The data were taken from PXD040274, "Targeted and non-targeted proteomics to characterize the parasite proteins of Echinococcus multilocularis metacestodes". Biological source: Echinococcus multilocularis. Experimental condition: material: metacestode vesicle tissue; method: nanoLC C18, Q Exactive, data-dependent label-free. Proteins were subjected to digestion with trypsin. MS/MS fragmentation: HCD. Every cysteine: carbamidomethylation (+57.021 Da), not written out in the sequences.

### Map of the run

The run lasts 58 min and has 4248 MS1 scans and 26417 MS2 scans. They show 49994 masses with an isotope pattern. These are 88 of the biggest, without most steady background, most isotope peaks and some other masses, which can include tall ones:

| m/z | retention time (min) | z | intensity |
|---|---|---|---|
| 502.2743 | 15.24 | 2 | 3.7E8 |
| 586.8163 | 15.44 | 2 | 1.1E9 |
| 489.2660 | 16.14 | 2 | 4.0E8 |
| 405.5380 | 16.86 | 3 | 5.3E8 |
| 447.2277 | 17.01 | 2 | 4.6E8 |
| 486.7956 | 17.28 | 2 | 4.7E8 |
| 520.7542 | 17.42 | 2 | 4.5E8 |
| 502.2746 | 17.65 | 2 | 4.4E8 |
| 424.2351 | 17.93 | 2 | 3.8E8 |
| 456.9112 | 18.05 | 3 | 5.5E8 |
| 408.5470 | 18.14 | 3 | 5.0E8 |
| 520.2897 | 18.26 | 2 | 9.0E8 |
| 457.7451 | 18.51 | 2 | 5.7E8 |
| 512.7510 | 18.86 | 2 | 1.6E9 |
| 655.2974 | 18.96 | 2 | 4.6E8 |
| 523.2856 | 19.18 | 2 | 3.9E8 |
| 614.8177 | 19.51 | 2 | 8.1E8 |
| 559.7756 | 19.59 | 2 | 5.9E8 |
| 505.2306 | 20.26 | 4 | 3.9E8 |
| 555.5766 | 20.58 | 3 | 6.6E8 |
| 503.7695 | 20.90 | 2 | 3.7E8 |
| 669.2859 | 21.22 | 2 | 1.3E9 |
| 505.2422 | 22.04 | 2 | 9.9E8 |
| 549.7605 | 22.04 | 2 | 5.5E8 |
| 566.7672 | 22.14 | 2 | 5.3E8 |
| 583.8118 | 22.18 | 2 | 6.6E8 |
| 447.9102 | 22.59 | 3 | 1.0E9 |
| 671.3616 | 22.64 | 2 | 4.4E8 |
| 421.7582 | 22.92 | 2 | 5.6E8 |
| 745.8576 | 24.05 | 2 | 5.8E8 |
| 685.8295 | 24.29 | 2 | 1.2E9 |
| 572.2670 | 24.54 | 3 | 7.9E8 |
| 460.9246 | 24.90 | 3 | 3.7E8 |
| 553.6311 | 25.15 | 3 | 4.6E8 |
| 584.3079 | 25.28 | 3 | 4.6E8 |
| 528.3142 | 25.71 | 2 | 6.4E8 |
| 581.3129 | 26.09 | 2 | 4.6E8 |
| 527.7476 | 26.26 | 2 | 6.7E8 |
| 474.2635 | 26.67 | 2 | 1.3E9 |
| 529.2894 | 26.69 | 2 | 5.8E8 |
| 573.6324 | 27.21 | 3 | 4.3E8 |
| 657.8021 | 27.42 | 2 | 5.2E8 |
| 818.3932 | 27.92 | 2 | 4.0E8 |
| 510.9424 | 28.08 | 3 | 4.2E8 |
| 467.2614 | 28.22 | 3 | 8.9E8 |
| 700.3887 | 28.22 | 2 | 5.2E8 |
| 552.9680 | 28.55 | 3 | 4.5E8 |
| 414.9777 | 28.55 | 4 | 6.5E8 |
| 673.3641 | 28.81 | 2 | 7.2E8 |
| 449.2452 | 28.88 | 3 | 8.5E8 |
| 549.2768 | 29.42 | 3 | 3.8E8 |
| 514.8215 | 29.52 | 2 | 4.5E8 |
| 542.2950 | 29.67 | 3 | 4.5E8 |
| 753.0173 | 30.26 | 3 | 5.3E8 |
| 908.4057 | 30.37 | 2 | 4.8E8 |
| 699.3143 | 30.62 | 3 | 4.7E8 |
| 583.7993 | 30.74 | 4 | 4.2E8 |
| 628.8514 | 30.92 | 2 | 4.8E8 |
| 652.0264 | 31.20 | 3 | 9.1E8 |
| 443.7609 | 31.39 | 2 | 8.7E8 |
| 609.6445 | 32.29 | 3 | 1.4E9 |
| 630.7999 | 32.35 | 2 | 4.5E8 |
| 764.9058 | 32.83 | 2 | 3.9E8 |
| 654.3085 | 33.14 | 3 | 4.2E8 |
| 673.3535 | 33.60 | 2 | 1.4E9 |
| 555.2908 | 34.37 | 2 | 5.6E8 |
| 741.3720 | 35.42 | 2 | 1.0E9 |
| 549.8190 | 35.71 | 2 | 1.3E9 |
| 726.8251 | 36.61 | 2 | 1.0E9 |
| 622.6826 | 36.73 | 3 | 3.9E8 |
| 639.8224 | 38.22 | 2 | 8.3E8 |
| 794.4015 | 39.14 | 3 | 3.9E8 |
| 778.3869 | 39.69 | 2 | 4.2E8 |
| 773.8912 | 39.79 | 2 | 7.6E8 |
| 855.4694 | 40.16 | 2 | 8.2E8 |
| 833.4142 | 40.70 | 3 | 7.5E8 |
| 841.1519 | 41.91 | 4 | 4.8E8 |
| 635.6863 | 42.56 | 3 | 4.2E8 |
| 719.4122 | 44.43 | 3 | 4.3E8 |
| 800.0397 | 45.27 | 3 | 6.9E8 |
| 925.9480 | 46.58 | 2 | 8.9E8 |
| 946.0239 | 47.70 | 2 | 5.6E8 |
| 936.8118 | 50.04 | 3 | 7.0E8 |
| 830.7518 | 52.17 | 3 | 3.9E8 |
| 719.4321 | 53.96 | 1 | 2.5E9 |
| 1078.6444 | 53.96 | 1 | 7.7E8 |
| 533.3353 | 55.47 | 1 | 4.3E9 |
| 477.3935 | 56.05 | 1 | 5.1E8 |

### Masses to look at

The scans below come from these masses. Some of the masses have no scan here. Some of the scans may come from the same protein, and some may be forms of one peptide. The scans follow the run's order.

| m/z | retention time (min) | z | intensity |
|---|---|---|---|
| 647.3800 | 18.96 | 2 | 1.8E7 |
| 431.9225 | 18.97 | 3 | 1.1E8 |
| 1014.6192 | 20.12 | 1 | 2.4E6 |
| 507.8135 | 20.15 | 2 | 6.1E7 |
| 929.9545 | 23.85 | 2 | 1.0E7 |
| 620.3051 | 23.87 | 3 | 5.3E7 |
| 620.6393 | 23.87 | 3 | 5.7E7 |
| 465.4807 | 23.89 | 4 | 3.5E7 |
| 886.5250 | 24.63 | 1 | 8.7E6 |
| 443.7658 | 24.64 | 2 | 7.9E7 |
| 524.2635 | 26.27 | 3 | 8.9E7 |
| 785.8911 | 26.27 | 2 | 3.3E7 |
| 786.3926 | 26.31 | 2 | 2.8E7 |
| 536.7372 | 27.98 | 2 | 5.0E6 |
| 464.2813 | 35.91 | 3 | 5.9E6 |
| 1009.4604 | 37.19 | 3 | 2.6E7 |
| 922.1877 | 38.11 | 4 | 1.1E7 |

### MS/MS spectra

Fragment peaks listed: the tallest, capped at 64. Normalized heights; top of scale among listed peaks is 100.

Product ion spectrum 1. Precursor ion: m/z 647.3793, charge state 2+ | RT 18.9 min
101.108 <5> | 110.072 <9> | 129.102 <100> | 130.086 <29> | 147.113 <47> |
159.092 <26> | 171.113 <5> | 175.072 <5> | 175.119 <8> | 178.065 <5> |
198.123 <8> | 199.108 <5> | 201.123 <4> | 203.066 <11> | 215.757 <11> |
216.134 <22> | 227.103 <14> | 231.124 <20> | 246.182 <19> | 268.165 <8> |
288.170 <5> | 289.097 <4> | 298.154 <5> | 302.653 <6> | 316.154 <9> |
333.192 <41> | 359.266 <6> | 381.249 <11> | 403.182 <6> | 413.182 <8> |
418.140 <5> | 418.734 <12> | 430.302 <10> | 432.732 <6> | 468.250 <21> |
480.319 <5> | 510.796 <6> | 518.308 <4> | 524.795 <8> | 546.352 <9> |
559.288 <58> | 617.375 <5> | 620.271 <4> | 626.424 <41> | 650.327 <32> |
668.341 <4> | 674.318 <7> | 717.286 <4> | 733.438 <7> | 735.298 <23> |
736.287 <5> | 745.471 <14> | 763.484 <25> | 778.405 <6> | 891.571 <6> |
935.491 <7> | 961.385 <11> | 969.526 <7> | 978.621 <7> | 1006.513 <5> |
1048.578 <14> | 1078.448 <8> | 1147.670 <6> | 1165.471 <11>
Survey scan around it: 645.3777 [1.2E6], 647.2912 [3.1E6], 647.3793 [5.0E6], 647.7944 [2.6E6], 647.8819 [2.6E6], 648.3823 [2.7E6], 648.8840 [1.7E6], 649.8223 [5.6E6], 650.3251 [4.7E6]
Fragment ions: y1+ +K = 147.113 | y2+ +V = 246.182 | y3+ +L = 359.266 | y4+ +A = 430.302 | y6+ +PV = 626.424 | y7+ +H = 763.484 | y8+ +K = 891.571 | y10++ +LS = 546.352 | b2+ +SD = 203.066 | b3+ +L = 316.154 | b4+ +S = 403.182 | b6+ +KH = 668.341 | b8++ +PV = 432.732 | b9+ +A = 935.491 | b9++ = 468.250 | b10+ +L = 1048.578 | b10++ = 524.795 | y1-H2O+ = 129.102 | y1-NH3+ = 130.086 | b6-H2O+ = 650.327 | a2+ = 175.072 | int PVA = 268.165 | int PVAL = 381.249 | int PVALV = 480.319 | imm K = 101.108 | imm H = 110.072
Candidate: SDLSKHPVALVK
How sure: 0.99
From: Protein disulfide-isomerase (EmuJ_001022300, A0A068YGS7)
Further peaks fit a co-eluting peptide: KSSAMDDPEWK, charge 2, m/z 647.29; its peaks: b2+ = 216.134 | y2+ = 333.192 | y4+ = 559.288 | b6+ = 620.271 | y5+ = 674.318 | b7+ = 735.298 | y9+ = 1078.448

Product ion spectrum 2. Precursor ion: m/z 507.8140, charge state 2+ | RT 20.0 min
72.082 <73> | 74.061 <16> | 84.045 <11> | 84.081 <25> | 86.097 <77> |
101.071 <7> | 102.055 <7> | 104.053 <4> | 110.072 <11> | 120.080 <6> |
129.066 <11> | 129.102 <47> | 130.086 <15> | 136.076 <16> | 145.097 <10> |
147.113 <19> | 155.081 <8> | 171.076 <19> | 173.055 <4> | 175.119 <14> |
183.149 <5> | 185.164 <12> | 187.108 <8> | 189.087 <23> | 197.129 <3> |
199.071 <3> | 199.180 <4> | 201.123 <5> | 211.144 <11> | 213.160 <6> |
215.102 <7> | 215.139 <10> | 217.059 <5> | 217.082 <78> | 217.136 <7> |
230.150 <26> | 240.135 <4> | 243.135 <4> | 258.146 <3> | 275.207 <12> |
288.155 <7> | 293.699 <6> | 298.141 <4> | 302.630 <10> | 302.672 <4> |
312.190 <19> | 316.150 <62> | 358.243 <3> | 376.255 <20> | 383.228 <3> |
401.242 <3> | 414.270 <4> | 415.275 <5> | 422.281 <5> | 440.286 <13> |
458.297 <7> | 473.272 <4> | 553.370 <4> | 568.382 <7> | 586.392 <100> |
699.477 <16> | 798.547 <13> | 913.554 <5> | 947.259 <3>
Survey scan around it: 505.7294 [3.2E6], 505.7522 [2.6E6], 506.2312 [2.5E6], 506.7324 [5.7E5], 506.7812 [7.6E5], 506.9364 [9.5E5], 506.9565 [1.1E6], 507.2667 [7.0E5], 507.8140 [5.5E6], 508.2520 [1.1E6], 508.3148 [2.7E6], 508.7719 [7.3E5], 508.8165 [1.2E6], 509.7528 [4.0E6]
Fragment ions: y1+ +K = 147.113 | y2+ +K = 275.207 | y3+ +T = 376.255 | y5+ +PL = 586.392 | y5++ = 293.699 | y6+ +I = 699.477 | y7+ +V = 798.547 | b2+ +TD = 217.082 | b3+ +V = 316.150 | y1-H2O+ = 129.102 | y1-NH3+ = 130.086 | y3-H2O+ = 358.243 | y5-H2O+ = 568.382 | b2-H2O+ = 199.071 | b3-H2O+ = 298.141 | a1+ = 74.061 | a2+ = 189.087 | a3+ = 288.155 | int IP-CO = 183.149 | int VI-CO = 185.164 | int DV-CO = 187.108 | int LT-H2O = 197.129 | int IP = 211.144 | int VI = 213.160 | int DV = 215.102 | int LT = 215.139 | int TK = 230.150 | int PLT = 312.190 | int PLTK = 440.286 | imm V = 72.082 | imm K-NH3 = 84.081 | imm L/I = 86.097
Candidate: TDVIPLTKK
How sure: 0.99
From: Protein disulfide-isomerase (EmuJ_001022300, A0A068YGS7)

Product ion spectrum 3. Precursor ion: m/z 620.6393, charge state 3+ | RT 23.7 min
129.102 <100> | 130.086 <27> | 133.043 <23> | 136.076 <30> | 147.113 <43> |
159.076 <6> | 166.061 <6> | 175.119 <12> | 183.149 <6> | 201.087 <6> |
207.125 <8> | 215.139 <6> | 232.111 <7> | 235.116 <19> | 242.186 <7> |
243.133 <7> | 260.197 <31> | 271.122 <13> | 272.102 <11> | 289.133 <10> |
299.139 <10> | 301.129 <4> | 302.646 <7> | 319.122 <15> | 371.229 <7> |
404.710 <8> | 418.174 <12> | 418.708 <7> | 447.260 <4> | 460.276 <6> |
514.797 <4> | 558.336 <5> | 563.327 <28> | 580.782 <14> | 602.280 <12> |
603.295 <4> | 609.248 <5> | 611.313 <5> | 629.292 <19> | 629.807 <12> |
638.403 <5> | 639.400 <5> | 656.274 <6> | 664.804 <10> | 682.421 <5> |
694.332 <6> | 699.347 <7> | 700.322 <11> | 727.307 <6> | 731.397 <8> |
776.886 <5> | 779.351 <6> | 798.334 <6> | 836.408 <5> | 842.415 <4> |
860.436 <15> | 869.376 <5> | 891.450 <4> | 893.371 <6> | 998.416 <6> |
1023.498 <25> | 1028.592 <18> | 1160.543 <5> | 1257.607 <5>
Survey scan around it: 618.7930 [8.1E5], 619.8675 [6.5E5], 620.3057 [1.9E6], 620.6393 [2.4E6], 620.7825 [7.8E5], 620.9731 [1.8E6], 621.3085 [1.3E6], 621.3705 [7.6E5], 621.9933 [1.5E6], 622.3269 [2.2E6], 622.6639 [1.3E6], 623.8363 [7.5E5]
Fragment ions: y1+ +K = 147.113 | y2+ +L = 260.197 | y4+ +AE = 460.276 | y7+ +EAA = 731.397 | y8+ +E = 860.436 | y9+ +Y = 1023.498 | y10++ +H = 580.782 | y11+ +P = 1257.607 | b2+ +CK = 289.133 | b3+ +E = 418.174 | b6+ +LAP = 699.347 | b7+ +H = 836.408 | b7++ = 418.708 | b11++ = 664.804 | b12++ +A = 700.322 | y1-H2O+ = 129.102 | y1-NH3+ = 130.086 | y2-H2O+ = 242.186 | y3-H2O+ = 371.229 | y14-H2O++ = 776.886 | b2-H2O+ = 271.122 | a1+ = 133.043 | int EA = 201.087 | int EL-CO = 215.139 | int EL = 243.133 | int HY = 301.129 | int PHYEEA = 727.307 | imm Y = 136.076
Candidate: CKELAPHYEEAAAELK as its M+1 isotope
How sure: 0.99
From: Protein disulfide-isomerase (EmuJ_001022300, A0A068YGS7)

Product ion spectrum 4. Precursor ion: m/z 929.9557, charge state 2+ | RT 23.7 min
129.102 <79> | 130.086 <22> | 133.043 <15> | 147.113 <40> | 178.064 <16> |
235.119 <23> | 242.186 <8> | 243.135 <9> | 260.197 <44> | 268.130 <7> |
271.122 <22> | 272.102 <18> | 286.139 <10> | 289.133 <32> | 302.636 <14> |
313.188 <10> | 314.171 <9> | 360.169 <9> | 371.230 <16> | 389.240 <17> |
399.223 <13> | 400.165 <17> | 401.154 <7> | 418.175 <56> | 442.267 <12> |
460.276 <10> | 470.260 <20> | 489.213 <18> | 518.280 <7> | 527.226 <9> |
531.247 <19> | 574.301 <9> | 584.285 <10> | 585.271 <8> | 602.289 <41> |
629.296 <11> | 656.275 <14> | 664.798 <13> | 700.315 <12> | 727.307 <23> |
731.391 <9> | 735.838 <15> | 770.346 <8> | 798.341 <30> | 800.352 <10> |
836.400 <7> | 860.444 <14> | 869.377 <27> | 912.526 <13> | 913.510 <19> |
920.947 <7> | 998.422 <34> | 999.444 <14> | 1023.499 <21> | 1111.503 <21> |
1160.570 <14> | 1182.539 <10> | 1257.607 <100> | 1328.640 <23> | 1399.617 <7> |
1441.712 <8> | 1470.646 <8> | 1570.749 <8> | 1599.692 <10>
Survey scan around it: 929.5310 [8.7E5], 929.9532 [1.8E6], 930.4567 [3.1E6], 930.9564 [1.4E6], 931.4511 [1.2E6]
Fragment ions: y1+ +K = 147.113 | y2+ +L = 260.197 | y3+ +E = 389.240 | y4+ +A = 460.276 | y7+ +EAA = 731.391 | y8+ +E = 860.444 | y9+ +Y = 1023.499 | y10+ +H = 1160.570 | y11+ +P = 1257.607 | y12+ +A = 1328.640 | y13+ +L = 1441.712 | y14+ +E = 1570.749 | b2+ +CK = 289.133 | b3+ +E = 418.175 | b5+ +LA = 602.289 | b7+ +PH = 836.400 | b11++ = 664.798 | b12+ +A = 1399.617 | b12++ = 700.315 | b13+ +A = 1470.646 | b13++ = 735.838 | b14+ +E = 1599.692 | b14++ = 800.352 | y1-H2O+ = 129.102 | y1-NH3+ = 130.086 | y2-H2O+ = 242.186 | y3-H2O+ = 371.230 | y4-H2O+ = 442.267 | b2-H2O+ = 271.122 | b2-NH3+ = 272.102 | b3-H2O+ = 400.165 | b3-NH3+ = 401.154 | b5-H2O+ = 584.285 | b5-NH3+ = 585.271 | b9-NH3+ = 1111.503 | b11-NH3++ = 656.275 | a1+ = 133.043 | a5+ = 574.301 | prec-H2O++ = 920.947 | int PH = 235.119 | int EL = 243.135 | int ELA = 314.171 | int PHYE = 527.226 | int PHYEEA = 727.307
Candidate: CKELAPHYEEAAAELK
How sure: 0.99
From: Protein disulfide-isomerase (EmuJ_001022300, A0A068YGS7)

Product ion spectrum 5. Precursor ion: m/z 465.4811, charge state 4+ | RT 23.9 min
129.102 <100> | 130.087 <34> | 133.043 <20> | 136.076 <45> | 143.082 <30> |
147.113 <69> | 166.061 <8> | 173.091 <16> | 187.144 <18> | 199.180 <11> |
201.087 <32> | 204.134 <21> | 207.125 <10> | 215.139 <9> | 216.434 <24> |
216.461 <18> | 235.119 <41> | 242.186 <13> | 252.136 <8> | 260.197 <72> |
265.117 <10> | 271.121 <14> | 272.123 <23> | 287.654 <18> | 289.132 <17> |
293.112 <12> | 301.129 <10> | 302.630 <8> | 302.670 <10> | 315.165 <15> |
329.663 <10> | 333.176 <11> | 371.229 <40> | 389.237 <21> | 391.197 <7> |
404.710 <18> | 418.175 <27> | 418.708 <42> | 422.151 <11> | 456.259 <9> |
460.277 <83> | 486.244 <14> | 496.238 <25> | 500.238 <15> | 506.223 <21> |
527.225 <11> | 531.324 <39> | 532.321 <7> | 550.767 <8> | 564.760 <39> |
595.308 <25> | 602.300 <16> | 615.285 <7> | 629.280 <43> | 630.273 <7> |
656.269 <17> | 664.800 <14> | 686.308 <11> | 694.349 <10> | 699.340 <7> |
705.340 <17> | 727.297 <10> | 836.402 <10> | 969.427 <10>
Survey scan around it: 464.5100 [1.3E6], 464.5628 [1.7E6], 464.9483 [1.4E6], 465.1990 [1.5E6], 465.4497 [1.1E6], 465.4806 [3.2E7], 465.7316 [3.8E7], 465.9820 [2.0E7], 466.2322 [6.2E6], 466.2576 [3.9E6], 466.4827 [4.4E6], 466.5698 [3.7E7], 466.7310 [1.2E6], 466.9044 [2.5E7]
The same neutral mass as scan 4, at another charge and at about the same time. The peaks in common include scan 4's b3+, b5+, b7+, b11++, y1+, y2+, y3+ and y4+.
Fragment ions: y1+ +K = 147.113 | y2+ +L = 260.197 | y3+ +E = 389.237 | y4+ +A = 460.277 | b2+ +CK = 289.132 | b3+ +E = 418.175 | b5+ +LA = 602.300 | b6+ +P = 699.340 | b7+ +H = 836.402 | b7++ = 418.708 | b8++ +Y = 500.238 | b9++ +E = 564.760 | b10++ +E = 629.280 | b11++ +A = 664.800 | y1-H2O+ = 129.102 | y1-NH3+ = 130.087 | y2-H2O+ = 242.186 | y3-H2O+ = 371.229 | b2-H2O+ = 271.121 | a1+ = 133.043 | int AA = 143.082 | int EA-CO = 173.091 | int EA = 201.087 | int PH-CO = 207.125 | int PH = 235.119 | int YE-CO = 265.117 | int EAA = 272.123 | int YE = 293.112 | int HY = 301.129 | int PHYE = 527.225 | int PHYEE = 656.269 | imm Y = 136.076
Candidate: CKELAPHYEEAAAELK
How sure: 0.99
From: Protein disulfide-isomerase (EmuJ_001022300, A0A068YGS7)

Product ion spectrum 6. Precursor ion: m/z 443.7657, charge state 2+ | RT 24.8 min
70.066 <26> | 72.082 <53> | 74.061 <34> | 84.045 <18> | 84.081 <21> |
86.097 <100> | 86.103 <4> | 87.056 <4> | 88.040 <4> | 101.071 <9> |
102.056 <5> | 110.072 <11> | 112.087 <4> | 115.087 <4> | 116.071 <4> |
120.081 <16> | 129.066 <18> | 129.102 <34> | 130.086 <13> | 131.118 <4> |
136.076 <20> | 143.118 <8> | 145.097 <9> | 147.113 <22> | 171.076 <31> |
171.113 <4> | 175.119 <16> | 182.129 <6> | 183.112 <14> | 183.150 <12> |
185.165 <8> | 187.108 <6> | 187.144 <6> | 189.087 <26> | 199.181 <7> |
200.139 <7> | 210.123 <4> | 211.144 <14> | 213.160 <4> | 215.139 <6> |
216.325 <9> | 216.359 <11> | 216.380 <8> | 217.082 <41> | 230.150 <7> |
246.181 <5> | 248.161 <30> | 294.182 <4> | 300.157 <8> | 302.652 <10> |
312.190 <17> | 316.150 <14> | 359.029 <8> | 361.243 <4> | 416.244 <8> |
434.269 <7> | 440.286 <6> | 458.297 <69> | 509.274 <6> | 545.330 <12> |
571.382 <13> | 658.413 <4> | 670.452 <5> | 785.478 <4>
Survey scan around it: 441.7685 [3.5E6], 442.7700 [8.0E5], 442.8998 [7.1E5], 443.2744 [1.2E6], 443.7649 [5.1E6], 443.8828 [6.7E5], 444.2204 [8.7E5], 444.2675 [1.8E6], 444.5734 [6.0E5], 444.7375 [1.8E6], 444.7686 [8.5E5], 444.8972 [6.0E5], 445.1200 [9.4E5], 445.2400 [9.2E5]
Against scan 2, this peptide measures about 128.10 Da lighter. The peaks in common include scan 2's b2+, b3+ and y1+. Shifted by that mass: scan 2's y3+ to 248.161 (y2+ here), y5+ to 458.297 (y4+ here), y6+ to 571.382 (y5+ here), y7+ to 670.452 (y6+ here).
Fragment ions: y1+ +K = 147.113 | y2+ +T = 248.161 | y3+ +L = 361.243 | y4+ +P = 458.297 | y5+ +I = 571.382 | y6+ +V = 670.452 | y7+ +D = 785.478 | b2+ +TD = 217.082 | b3+ +V = 316.150 | y1-H2O+ = 129.102 | y1-NH3+ = 130.086 | y2-H2O+ = 230.150 | y4-H2O+ = 440.286 | a1+ = 74.061 | a2+ = 189.087 | int IP-CO = 183.150 | int VI-CO = 185.165 | int LT-CO = 187.144 | int IP = 211.144 | int VI = 213.160 | int LT = 215.139 | int PLT-H2O = 294.182 | int PLT = 312.190 | imm P = 70.066 | imm V = 72.082 | imm K-NH3 = 84.081 | imm L/I = 86.097 | imm D = 88.040
Candidate: TDVIPLTK
How sure: 0.99
From: Protein disulfide-isomerase (EmuJ_001022300, A0A068YGS7)

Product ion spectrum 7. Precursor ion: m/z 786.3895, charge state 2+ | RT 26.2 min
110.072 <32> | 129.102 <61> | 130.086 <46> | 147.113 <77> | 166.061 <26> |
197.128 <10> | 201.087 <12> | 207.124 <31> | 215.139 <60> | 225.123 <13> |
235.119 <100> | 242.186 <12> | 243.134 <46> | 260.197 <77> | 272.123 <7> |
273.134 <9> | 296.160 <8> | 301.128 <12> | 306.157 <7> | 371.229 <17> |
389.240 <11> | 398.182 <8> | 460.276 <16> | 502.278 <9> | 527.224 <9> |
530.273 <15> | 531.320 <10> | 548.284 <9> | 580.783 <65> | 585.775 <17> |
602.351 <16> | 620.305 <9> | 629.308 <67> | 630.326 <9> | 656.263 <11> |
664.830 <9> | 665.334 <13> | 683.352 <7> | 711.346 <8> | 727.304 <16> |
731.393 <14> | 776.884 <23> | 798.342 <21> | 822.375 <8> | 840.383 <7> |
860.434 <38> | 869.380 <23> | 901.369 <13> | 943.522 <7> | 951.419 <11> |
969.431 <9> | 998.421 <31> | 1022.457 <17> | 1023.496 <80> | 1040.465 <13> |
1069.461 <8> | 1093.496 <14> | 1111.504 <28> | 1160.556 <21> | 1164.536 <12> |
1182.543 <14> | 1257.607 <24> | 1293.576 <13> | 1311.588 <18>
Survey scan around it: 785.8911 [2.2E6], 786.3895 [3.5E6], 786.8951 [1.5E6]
Fragment ions: y1+ +K = 147.113 | y2+ +L = 260.197 | y3+ +E = 389.240 | y4+ +A = 460.276 | y6+ +AA = 602.351 | y7+ +E = 731.393 | y8+ +E = 860.434 | y9+ +Y = 1023.496 | y10+ +H = 1160.556 | y10++ = 580.783 | y11+ +P = 1257.607 | y11++ = 629.308 | y12++ +A = 664.830 | b2+ +EL = 243.134 | b5+ +APH = 548.284 | b6+ +Y = 711.346 | b7+ +E = 840.383 | b8+ +E = 969.431 | b9+ +A = 1040.465 | b10+ +A = 1111.504 | b11+ +A = 1182.543 | b12+ +E = 1311.588 | y1-H2O+ = 129.102 | y1-NH3+ = 130.086 | y2-H2O+ = 242.186 | y3-H2O+ = 371.229 | y11-H2O++ = 620.305 | b2-H2O+ = 225.123 | b3-H2O+ = 296.160 | b5-H2O+ = 530.273 | b7-H2O+ = 822.375 | b8-H2O+ = 951.419 | b9-H2O+ = 1022.457 | b10-H2O+ = 1093.496 | b11-H2O+ = 1164.536 | b12-H2O+ = 1293.576 | a2+ = 215.139 | a6+ = 683.352 | prec-H2O++ = 776.884 | int EA = 201.087 | int PH-CO = 207.124 | int PH = 235.119 | int EAA = 272.123 | int HY-CO = 273.134 | int HY = 301.128 | int APH = 306.157 | int PHY = 398.182 | int PHYE = 527.224 | int PHYEE = 656.263 | int PHYEEA = 727.304 | imm H = 110.072 | y12++ 13C = 665.334
Candidate: ELAPHYEEAAAELK as its M+1 isotope
How sure: 0.99
From: Protein disulfide-isomerase (EmuJ_001022300, A0A068YGS7)

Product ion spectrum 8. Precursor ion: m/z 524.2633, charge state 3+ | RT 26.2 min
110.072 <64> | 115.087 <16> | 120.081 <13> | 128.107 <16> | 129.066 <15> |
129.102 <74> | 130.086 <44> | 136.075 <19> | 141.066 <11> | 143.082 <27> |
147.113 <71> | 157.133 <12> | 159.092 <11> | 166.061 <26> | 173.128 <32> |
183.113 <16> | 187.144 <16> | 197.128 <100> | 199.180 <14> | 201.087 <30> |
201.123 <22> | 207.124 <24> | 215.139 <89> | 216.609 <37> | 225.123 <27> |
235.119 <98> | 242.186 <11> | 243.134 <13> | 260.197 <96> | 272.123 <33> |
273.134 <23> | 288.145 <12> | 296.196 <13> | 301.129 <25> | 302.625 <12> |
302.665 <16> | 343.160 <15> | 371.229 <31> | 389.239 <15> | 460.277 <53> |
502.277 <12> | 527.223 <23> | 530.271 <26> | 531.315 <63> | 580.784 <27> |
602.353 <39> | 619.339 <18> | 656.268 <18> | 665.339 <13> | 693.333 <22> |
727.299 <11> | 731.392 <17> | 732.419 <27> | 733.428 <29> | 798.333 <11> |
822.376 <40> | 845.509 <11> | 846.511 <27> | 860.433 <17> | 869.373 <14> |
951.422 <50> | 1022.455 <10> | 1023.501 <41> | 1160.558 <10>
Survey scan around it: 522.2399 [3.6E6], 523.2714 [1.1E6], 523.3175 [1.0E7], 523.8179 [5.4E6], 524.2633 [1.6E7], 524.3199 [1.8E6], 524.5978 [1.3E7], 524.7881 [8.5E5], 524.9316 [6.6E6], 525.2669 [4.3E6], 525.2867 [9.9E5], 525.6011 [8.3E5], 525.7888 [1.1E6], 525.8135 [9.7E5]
Relative to scan 5, the neutral mass is about 288.13 Da lighter. The peaks in common include scan 5's y1+, y2+, y3+ and y4+.
Fragment ions: y1+ +K = 147.113 | y2+ +L = 260.197 | y3+ +E = 389.239 | y4+ +A = 460.277 | y5+ +A = 531.315 | y6+ +A = 602.353 | y7+ +E = 731.392 | y8+ +E = 860.433 | y9+ +Y = 1023.501 | y10+ +H = 1160.558 | y10++ = 580.784 | b2+ +EL = 243.134 | y1-H2O+ = 129.102 | y1-NH3+ = 130.086 | y2-H2O+ = 242.186 | y3-H2O+ = 371.229 | b2-H2O+ = 225.123 | b5-H2O+ = 530.271 | b6-H2O+ = 693.333 | b7-H2O+ = 822.376 | b8-H2O+ = 951.422 | b9-H2O+ = 1022.455 | a2+ = 215.139 | int AA-CO = 115.087 | int AA = 143.082 | int EA = 201.087 | int PH-CO = 207.124 | int PH = 235.119 | int EAA = 272.123 | int HY-CO = 273.134 | int HY = 301.129 | int EAAA = 343.160 | int PHYE = 527.223 | int PHYEE = 656.268 | imm H = 110.072 | imm Y = 136.075
Candidate: ELAPHYEEAAAELK
How sure: 0.99
From: Protein disulfide-isomerase (EmuJ_001022300, A0A068YGS7)

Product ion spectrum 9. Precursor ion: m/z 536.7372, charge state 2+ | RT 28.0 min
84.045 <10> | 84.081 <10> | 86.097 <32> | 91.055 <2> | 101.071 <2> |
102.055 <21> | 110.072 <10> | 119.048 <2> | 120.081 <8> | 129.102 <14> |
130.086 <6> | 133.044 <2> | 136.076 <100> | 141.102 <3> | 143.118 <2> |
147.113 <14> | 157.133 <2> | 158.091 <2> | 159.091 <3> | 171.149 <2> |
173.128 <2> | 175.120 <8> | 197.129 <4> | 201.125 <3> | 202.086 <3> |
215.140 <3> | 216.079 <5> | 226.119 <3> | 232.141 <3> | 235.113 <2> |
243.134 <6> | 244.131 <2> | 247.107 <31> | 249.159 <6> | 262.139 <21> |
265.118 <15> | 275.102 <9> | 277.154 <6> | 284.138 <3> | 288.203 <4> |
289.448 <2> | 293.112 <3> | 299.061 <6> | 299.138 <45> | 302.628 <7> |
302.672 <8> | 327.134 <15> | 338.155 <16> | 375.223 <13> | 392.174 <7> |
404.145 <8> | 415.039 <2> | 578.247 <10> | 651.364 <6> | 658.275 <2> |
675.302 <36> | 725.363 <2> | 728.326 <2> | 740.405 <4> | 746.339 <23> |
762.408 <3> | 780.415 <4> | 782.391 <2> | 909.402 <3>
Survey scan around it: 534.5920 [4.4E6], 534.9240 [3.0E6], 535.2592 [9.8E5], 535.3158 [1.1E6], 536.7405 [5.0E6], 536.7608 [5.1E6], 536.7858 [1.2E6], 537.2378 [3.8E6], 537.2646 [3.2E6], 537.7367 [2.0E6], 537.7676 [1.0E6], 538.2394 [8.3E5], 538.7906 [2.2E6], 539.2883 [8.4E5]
Fragment ions: y1+ +R = 175.120 | y2+ +G = 232.141 | y3+ +C = 392.174 | y4+ +W = 578.247 | y5+ +P = 675.302 | y5++ = 338.155 | y6+ +A = 746.339 | y7+ +Y = 909.402 | b2+ +YY = 327.134 | y1-NH3+ = 158.091 | y5-NH3+ = 658.275 | a2+ = 299.138 | int PW = 284.138 | imm C(cam) = 133.044 | imm Y = 136.076 | imm W = 159.091
Candidate: YYAPWCGR
How sure: 0.99
From: Protein disulfide-isomerase (EmuJ_001022300, A0A068YGS7)

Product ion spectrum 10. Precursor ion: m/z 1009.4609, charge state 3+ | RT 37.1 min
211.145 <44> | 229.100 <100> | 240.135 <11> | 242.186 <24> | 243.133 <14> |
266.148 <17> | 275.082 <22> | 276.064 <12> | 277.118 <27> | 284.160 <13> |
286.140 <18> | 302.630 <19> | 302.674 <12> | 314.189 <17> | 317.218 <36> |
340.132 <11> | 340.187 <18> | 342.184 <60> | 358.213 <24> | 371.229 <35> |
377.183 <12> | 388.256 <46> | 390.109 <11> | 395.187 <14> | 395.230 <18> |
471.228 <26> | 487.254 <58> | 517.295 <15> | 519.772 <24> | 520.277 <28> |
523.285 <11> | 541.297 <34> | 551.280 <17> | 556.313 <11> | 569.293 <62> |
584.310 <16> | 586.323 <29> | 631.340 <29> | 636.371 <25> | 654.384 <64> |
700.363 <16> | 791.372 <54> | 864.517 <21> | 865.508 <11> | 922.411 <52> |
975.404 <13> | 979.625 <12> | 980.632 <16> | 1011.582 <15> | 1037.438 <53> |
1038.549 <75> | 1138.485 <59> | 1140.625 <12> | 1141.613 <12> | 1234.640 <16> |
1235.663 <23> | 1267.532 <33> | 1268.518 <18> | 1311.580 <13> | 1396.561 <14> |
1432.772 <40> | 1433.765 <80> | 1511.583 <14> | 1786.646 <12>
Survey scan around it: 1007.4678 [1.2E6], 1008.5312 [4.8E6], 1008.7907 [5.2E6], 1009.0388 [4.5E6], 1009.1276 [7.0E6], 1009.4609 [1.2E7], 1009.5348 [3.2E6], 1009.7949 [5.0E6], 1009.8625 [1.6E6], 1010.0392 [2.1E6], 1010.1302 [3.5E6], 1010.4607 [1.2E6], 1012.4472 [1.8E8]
Fragment ions: y3+ +GIK = 317.218 | y4+ +A = 388.256 | y5+ +E = 517.295 | y6+ +N = 631.340 | y7+ +C = 791.372 | y8+ +M = 922.411 | y9+ +D = 1037.438 | y10+ +T = 1138.485 | y11+ +E = 1267.532 | y12+ +E = 1396.561 | y13+ +D = 1511.583 | b2+ +IK = 242.186 | b3+ +E = 371.229 | b6+ +PSV = 654.384 | b8+ +PL = 864.517 | b9+ +F = 1011.582 | b10+ +E = 1140.625 | b6-H2O+ = 636.371 | int PSV-H2O = 266.148 | int PSV = 284.160 | int PLF = 358.213 | int NCD = 390.109 | int PLFE = 487.254 | int PLFEV = 586.323 | int PLFEVN = 700.363
Candidate: IKEPSVPLFEVNCDEETDMCNEAGIK as its M+2 isotope
How sure: 0.85
Other candidates: IKEPSVPLFEVN(+0.98)CDEETDMCNEAGIK as its M+1 isotope, 0.10
From: Protein disulfide-isomerase (EmuJ_001022300, A0A068YGS7)

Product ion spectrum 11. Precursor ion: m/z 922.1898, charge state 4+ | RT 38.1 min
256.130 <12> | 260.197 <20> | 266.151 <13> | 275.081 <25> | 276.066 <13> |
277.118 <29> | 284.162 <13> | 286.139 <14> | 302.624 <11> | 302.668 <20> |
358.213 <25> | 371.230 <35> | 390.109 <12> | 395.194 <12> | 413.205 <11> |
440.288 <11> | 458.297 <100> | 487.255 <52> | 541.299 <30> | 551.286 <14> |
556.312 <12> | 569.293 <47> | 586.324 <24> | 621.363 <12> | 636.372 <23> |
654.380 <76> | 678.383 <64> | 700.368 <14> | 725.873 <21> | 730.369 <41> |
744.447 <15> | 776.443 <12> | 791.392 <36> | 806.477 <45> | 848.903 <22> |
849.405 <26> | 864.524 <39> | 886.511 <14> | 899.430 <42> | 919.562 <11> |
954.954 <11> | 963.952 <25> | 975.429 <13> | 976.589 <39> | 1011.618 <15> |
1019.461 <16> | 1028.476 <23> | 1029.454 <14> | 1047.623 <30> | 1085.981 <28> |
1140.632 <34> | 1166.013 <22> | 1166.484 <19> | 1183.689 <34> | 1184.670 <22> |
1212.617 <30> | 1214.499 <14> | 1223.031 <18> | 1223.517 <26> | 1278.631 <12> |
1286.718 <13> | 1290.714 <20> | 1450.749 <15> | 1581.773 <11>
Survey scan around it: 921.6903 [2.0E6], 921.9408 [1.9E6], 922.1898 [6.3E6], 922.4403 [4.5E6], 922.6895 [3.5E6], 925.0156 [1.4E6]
Fragment ions: y2+ +LK = 260.197 | y4+ +PT = 458.297 | y5+ +Y = 621.363 | y6+ +G = 678.383 | y7+ +K = 806.477 | y8+ +I = 919.562 | y9+ +G = 976.589 | y10+ +A = 1047.623 | y12+ +NE = 1290.714 | y13+ +C = 1450.749 | y13++ = 725.873 | y14+ +M = 1581.773 | y14++ = 791.392 | y15++ +D = 848.903 | y16++ +T = 899.430 | y17++ +E = 963.952 | y18++ +E = 1028.476 | y19++ +D = 1085.981 | y20++ +C = 1166.013 | y21++ +N = 1223.031 | b3+ +IKE = 371.230 | b6+ +PSV = 654.380 | b8+ +PL = 864.524 | b10+ +FE = 1140.632 | y4-H2O+ = 440.288 | y5-NH3++ = 302.668 | y17-H2O++ = 954.954 | y18-H2O++ = 1019.461 | y21-NH3++ = 1214.499 | b6-H2O+ = 636.372 | int PSV-H2O = 266.151 | int NC = 275.081 | int CD = 276.066 | int FE = 277.118 | int PSV = 284.162 | int PLF = 358.213 | int NCD = 390.109 | int EPSV = 413.205 | int PLFE = 487.255 | int PLFEV = 586.324 | int PLFEVN = 700.368 | y15++ 13C = 849.405
Candidate: IKEPSVPLFEVNCDEETDMCNEAGIKGYPTLK as its M+2 isotope
How sure: 0.95
From: Protein disulfide-isomerase (EmuJ_001022300, A0A068YGS7)

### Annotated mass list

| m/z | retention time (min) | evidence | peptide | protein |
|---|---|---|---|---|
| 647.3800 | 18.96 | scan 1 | SDLSKHPVALVK | Protein disulfide-isomerase (A0A068YGS7) |
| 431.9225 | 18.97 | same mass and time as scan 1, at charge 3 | SDLSKHPVALVK | Protein disulfide-isomerase (A0A068YGS7) |
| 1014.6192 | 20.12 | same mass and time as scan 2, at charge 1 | TDVIPLTKK | Protein disulfide-isomerase (A0A068YGS7) |
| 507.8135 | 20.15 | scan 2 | TDVIPLTKK | Protein disulfide-isomerase (A0A068YGS7) |
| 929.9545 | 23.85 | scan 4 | CKELAPHYEEAAAELK | Protein disulfide-isomerase (A0A068YGS7) |
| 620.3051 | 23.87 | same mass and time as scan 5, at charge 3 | CKELAPHYEEAAAELK | Protein disulfide-isomerase (A0A068YGS7) |
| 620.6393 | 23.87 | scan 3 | CKELAPHYEEAAAELK as its M+1 isotope | Protein disulfide-isomerase (A0A068YGS7) |
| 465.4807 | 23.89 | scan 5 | CKELAPHYEEAAAELK | Protein disulfide-isomerase (A0A068YGS7) |
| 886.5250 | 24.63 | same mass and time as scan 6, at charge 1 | TDVIPLTK | Protein disulfide-isomerase (A0A068YGS7) |
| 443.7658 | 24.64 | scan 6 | TDVIPLTK | Protein disulfide-isomerase (A0A068YGS7) |
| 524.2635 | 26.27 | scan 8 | ELAPHYEEAAAELK | Protein disulfide-isomerase (A0A068YGS7) |
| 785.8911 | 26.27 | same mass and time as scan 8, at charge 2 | ELAPHYEEAAAELK | Protein disulfide-isomerase (A0A068YGS7) |
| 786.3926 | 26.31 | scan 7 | ELAPHYEEAAAELK as its M+1 isotope | Protein disulfide-isomerase (A0A068YGS7) |
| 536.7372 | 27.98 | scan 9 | YYAPWCGR | Protein disulfide-isomerase (A0A068YGS7) |
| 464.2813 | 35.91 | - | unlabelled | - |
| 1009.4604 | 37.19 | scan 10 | IKEPSVPLFEVNCDEETDMCNEAGIK as its M+2 isotope | Protein disulfide-isomerase (A0A068YGS7) |
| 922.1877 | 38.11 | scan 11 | IKEPSVPLFEVNCDEETDMCNEAGIKGYPTLK as its M+2 isotope | Protein disulfide-isomerase (A0A068YGS7) |

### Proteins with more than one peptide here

- Scans 1, 2, 3, 4, 5, 6, 7, 8, 9, 10 and 11: 8 peptides of Protein disulfide-isomerase (EmuJ_001022300, A0A068YGS7). These scans cover residues 253-261 and 264-331 of its 716 residues.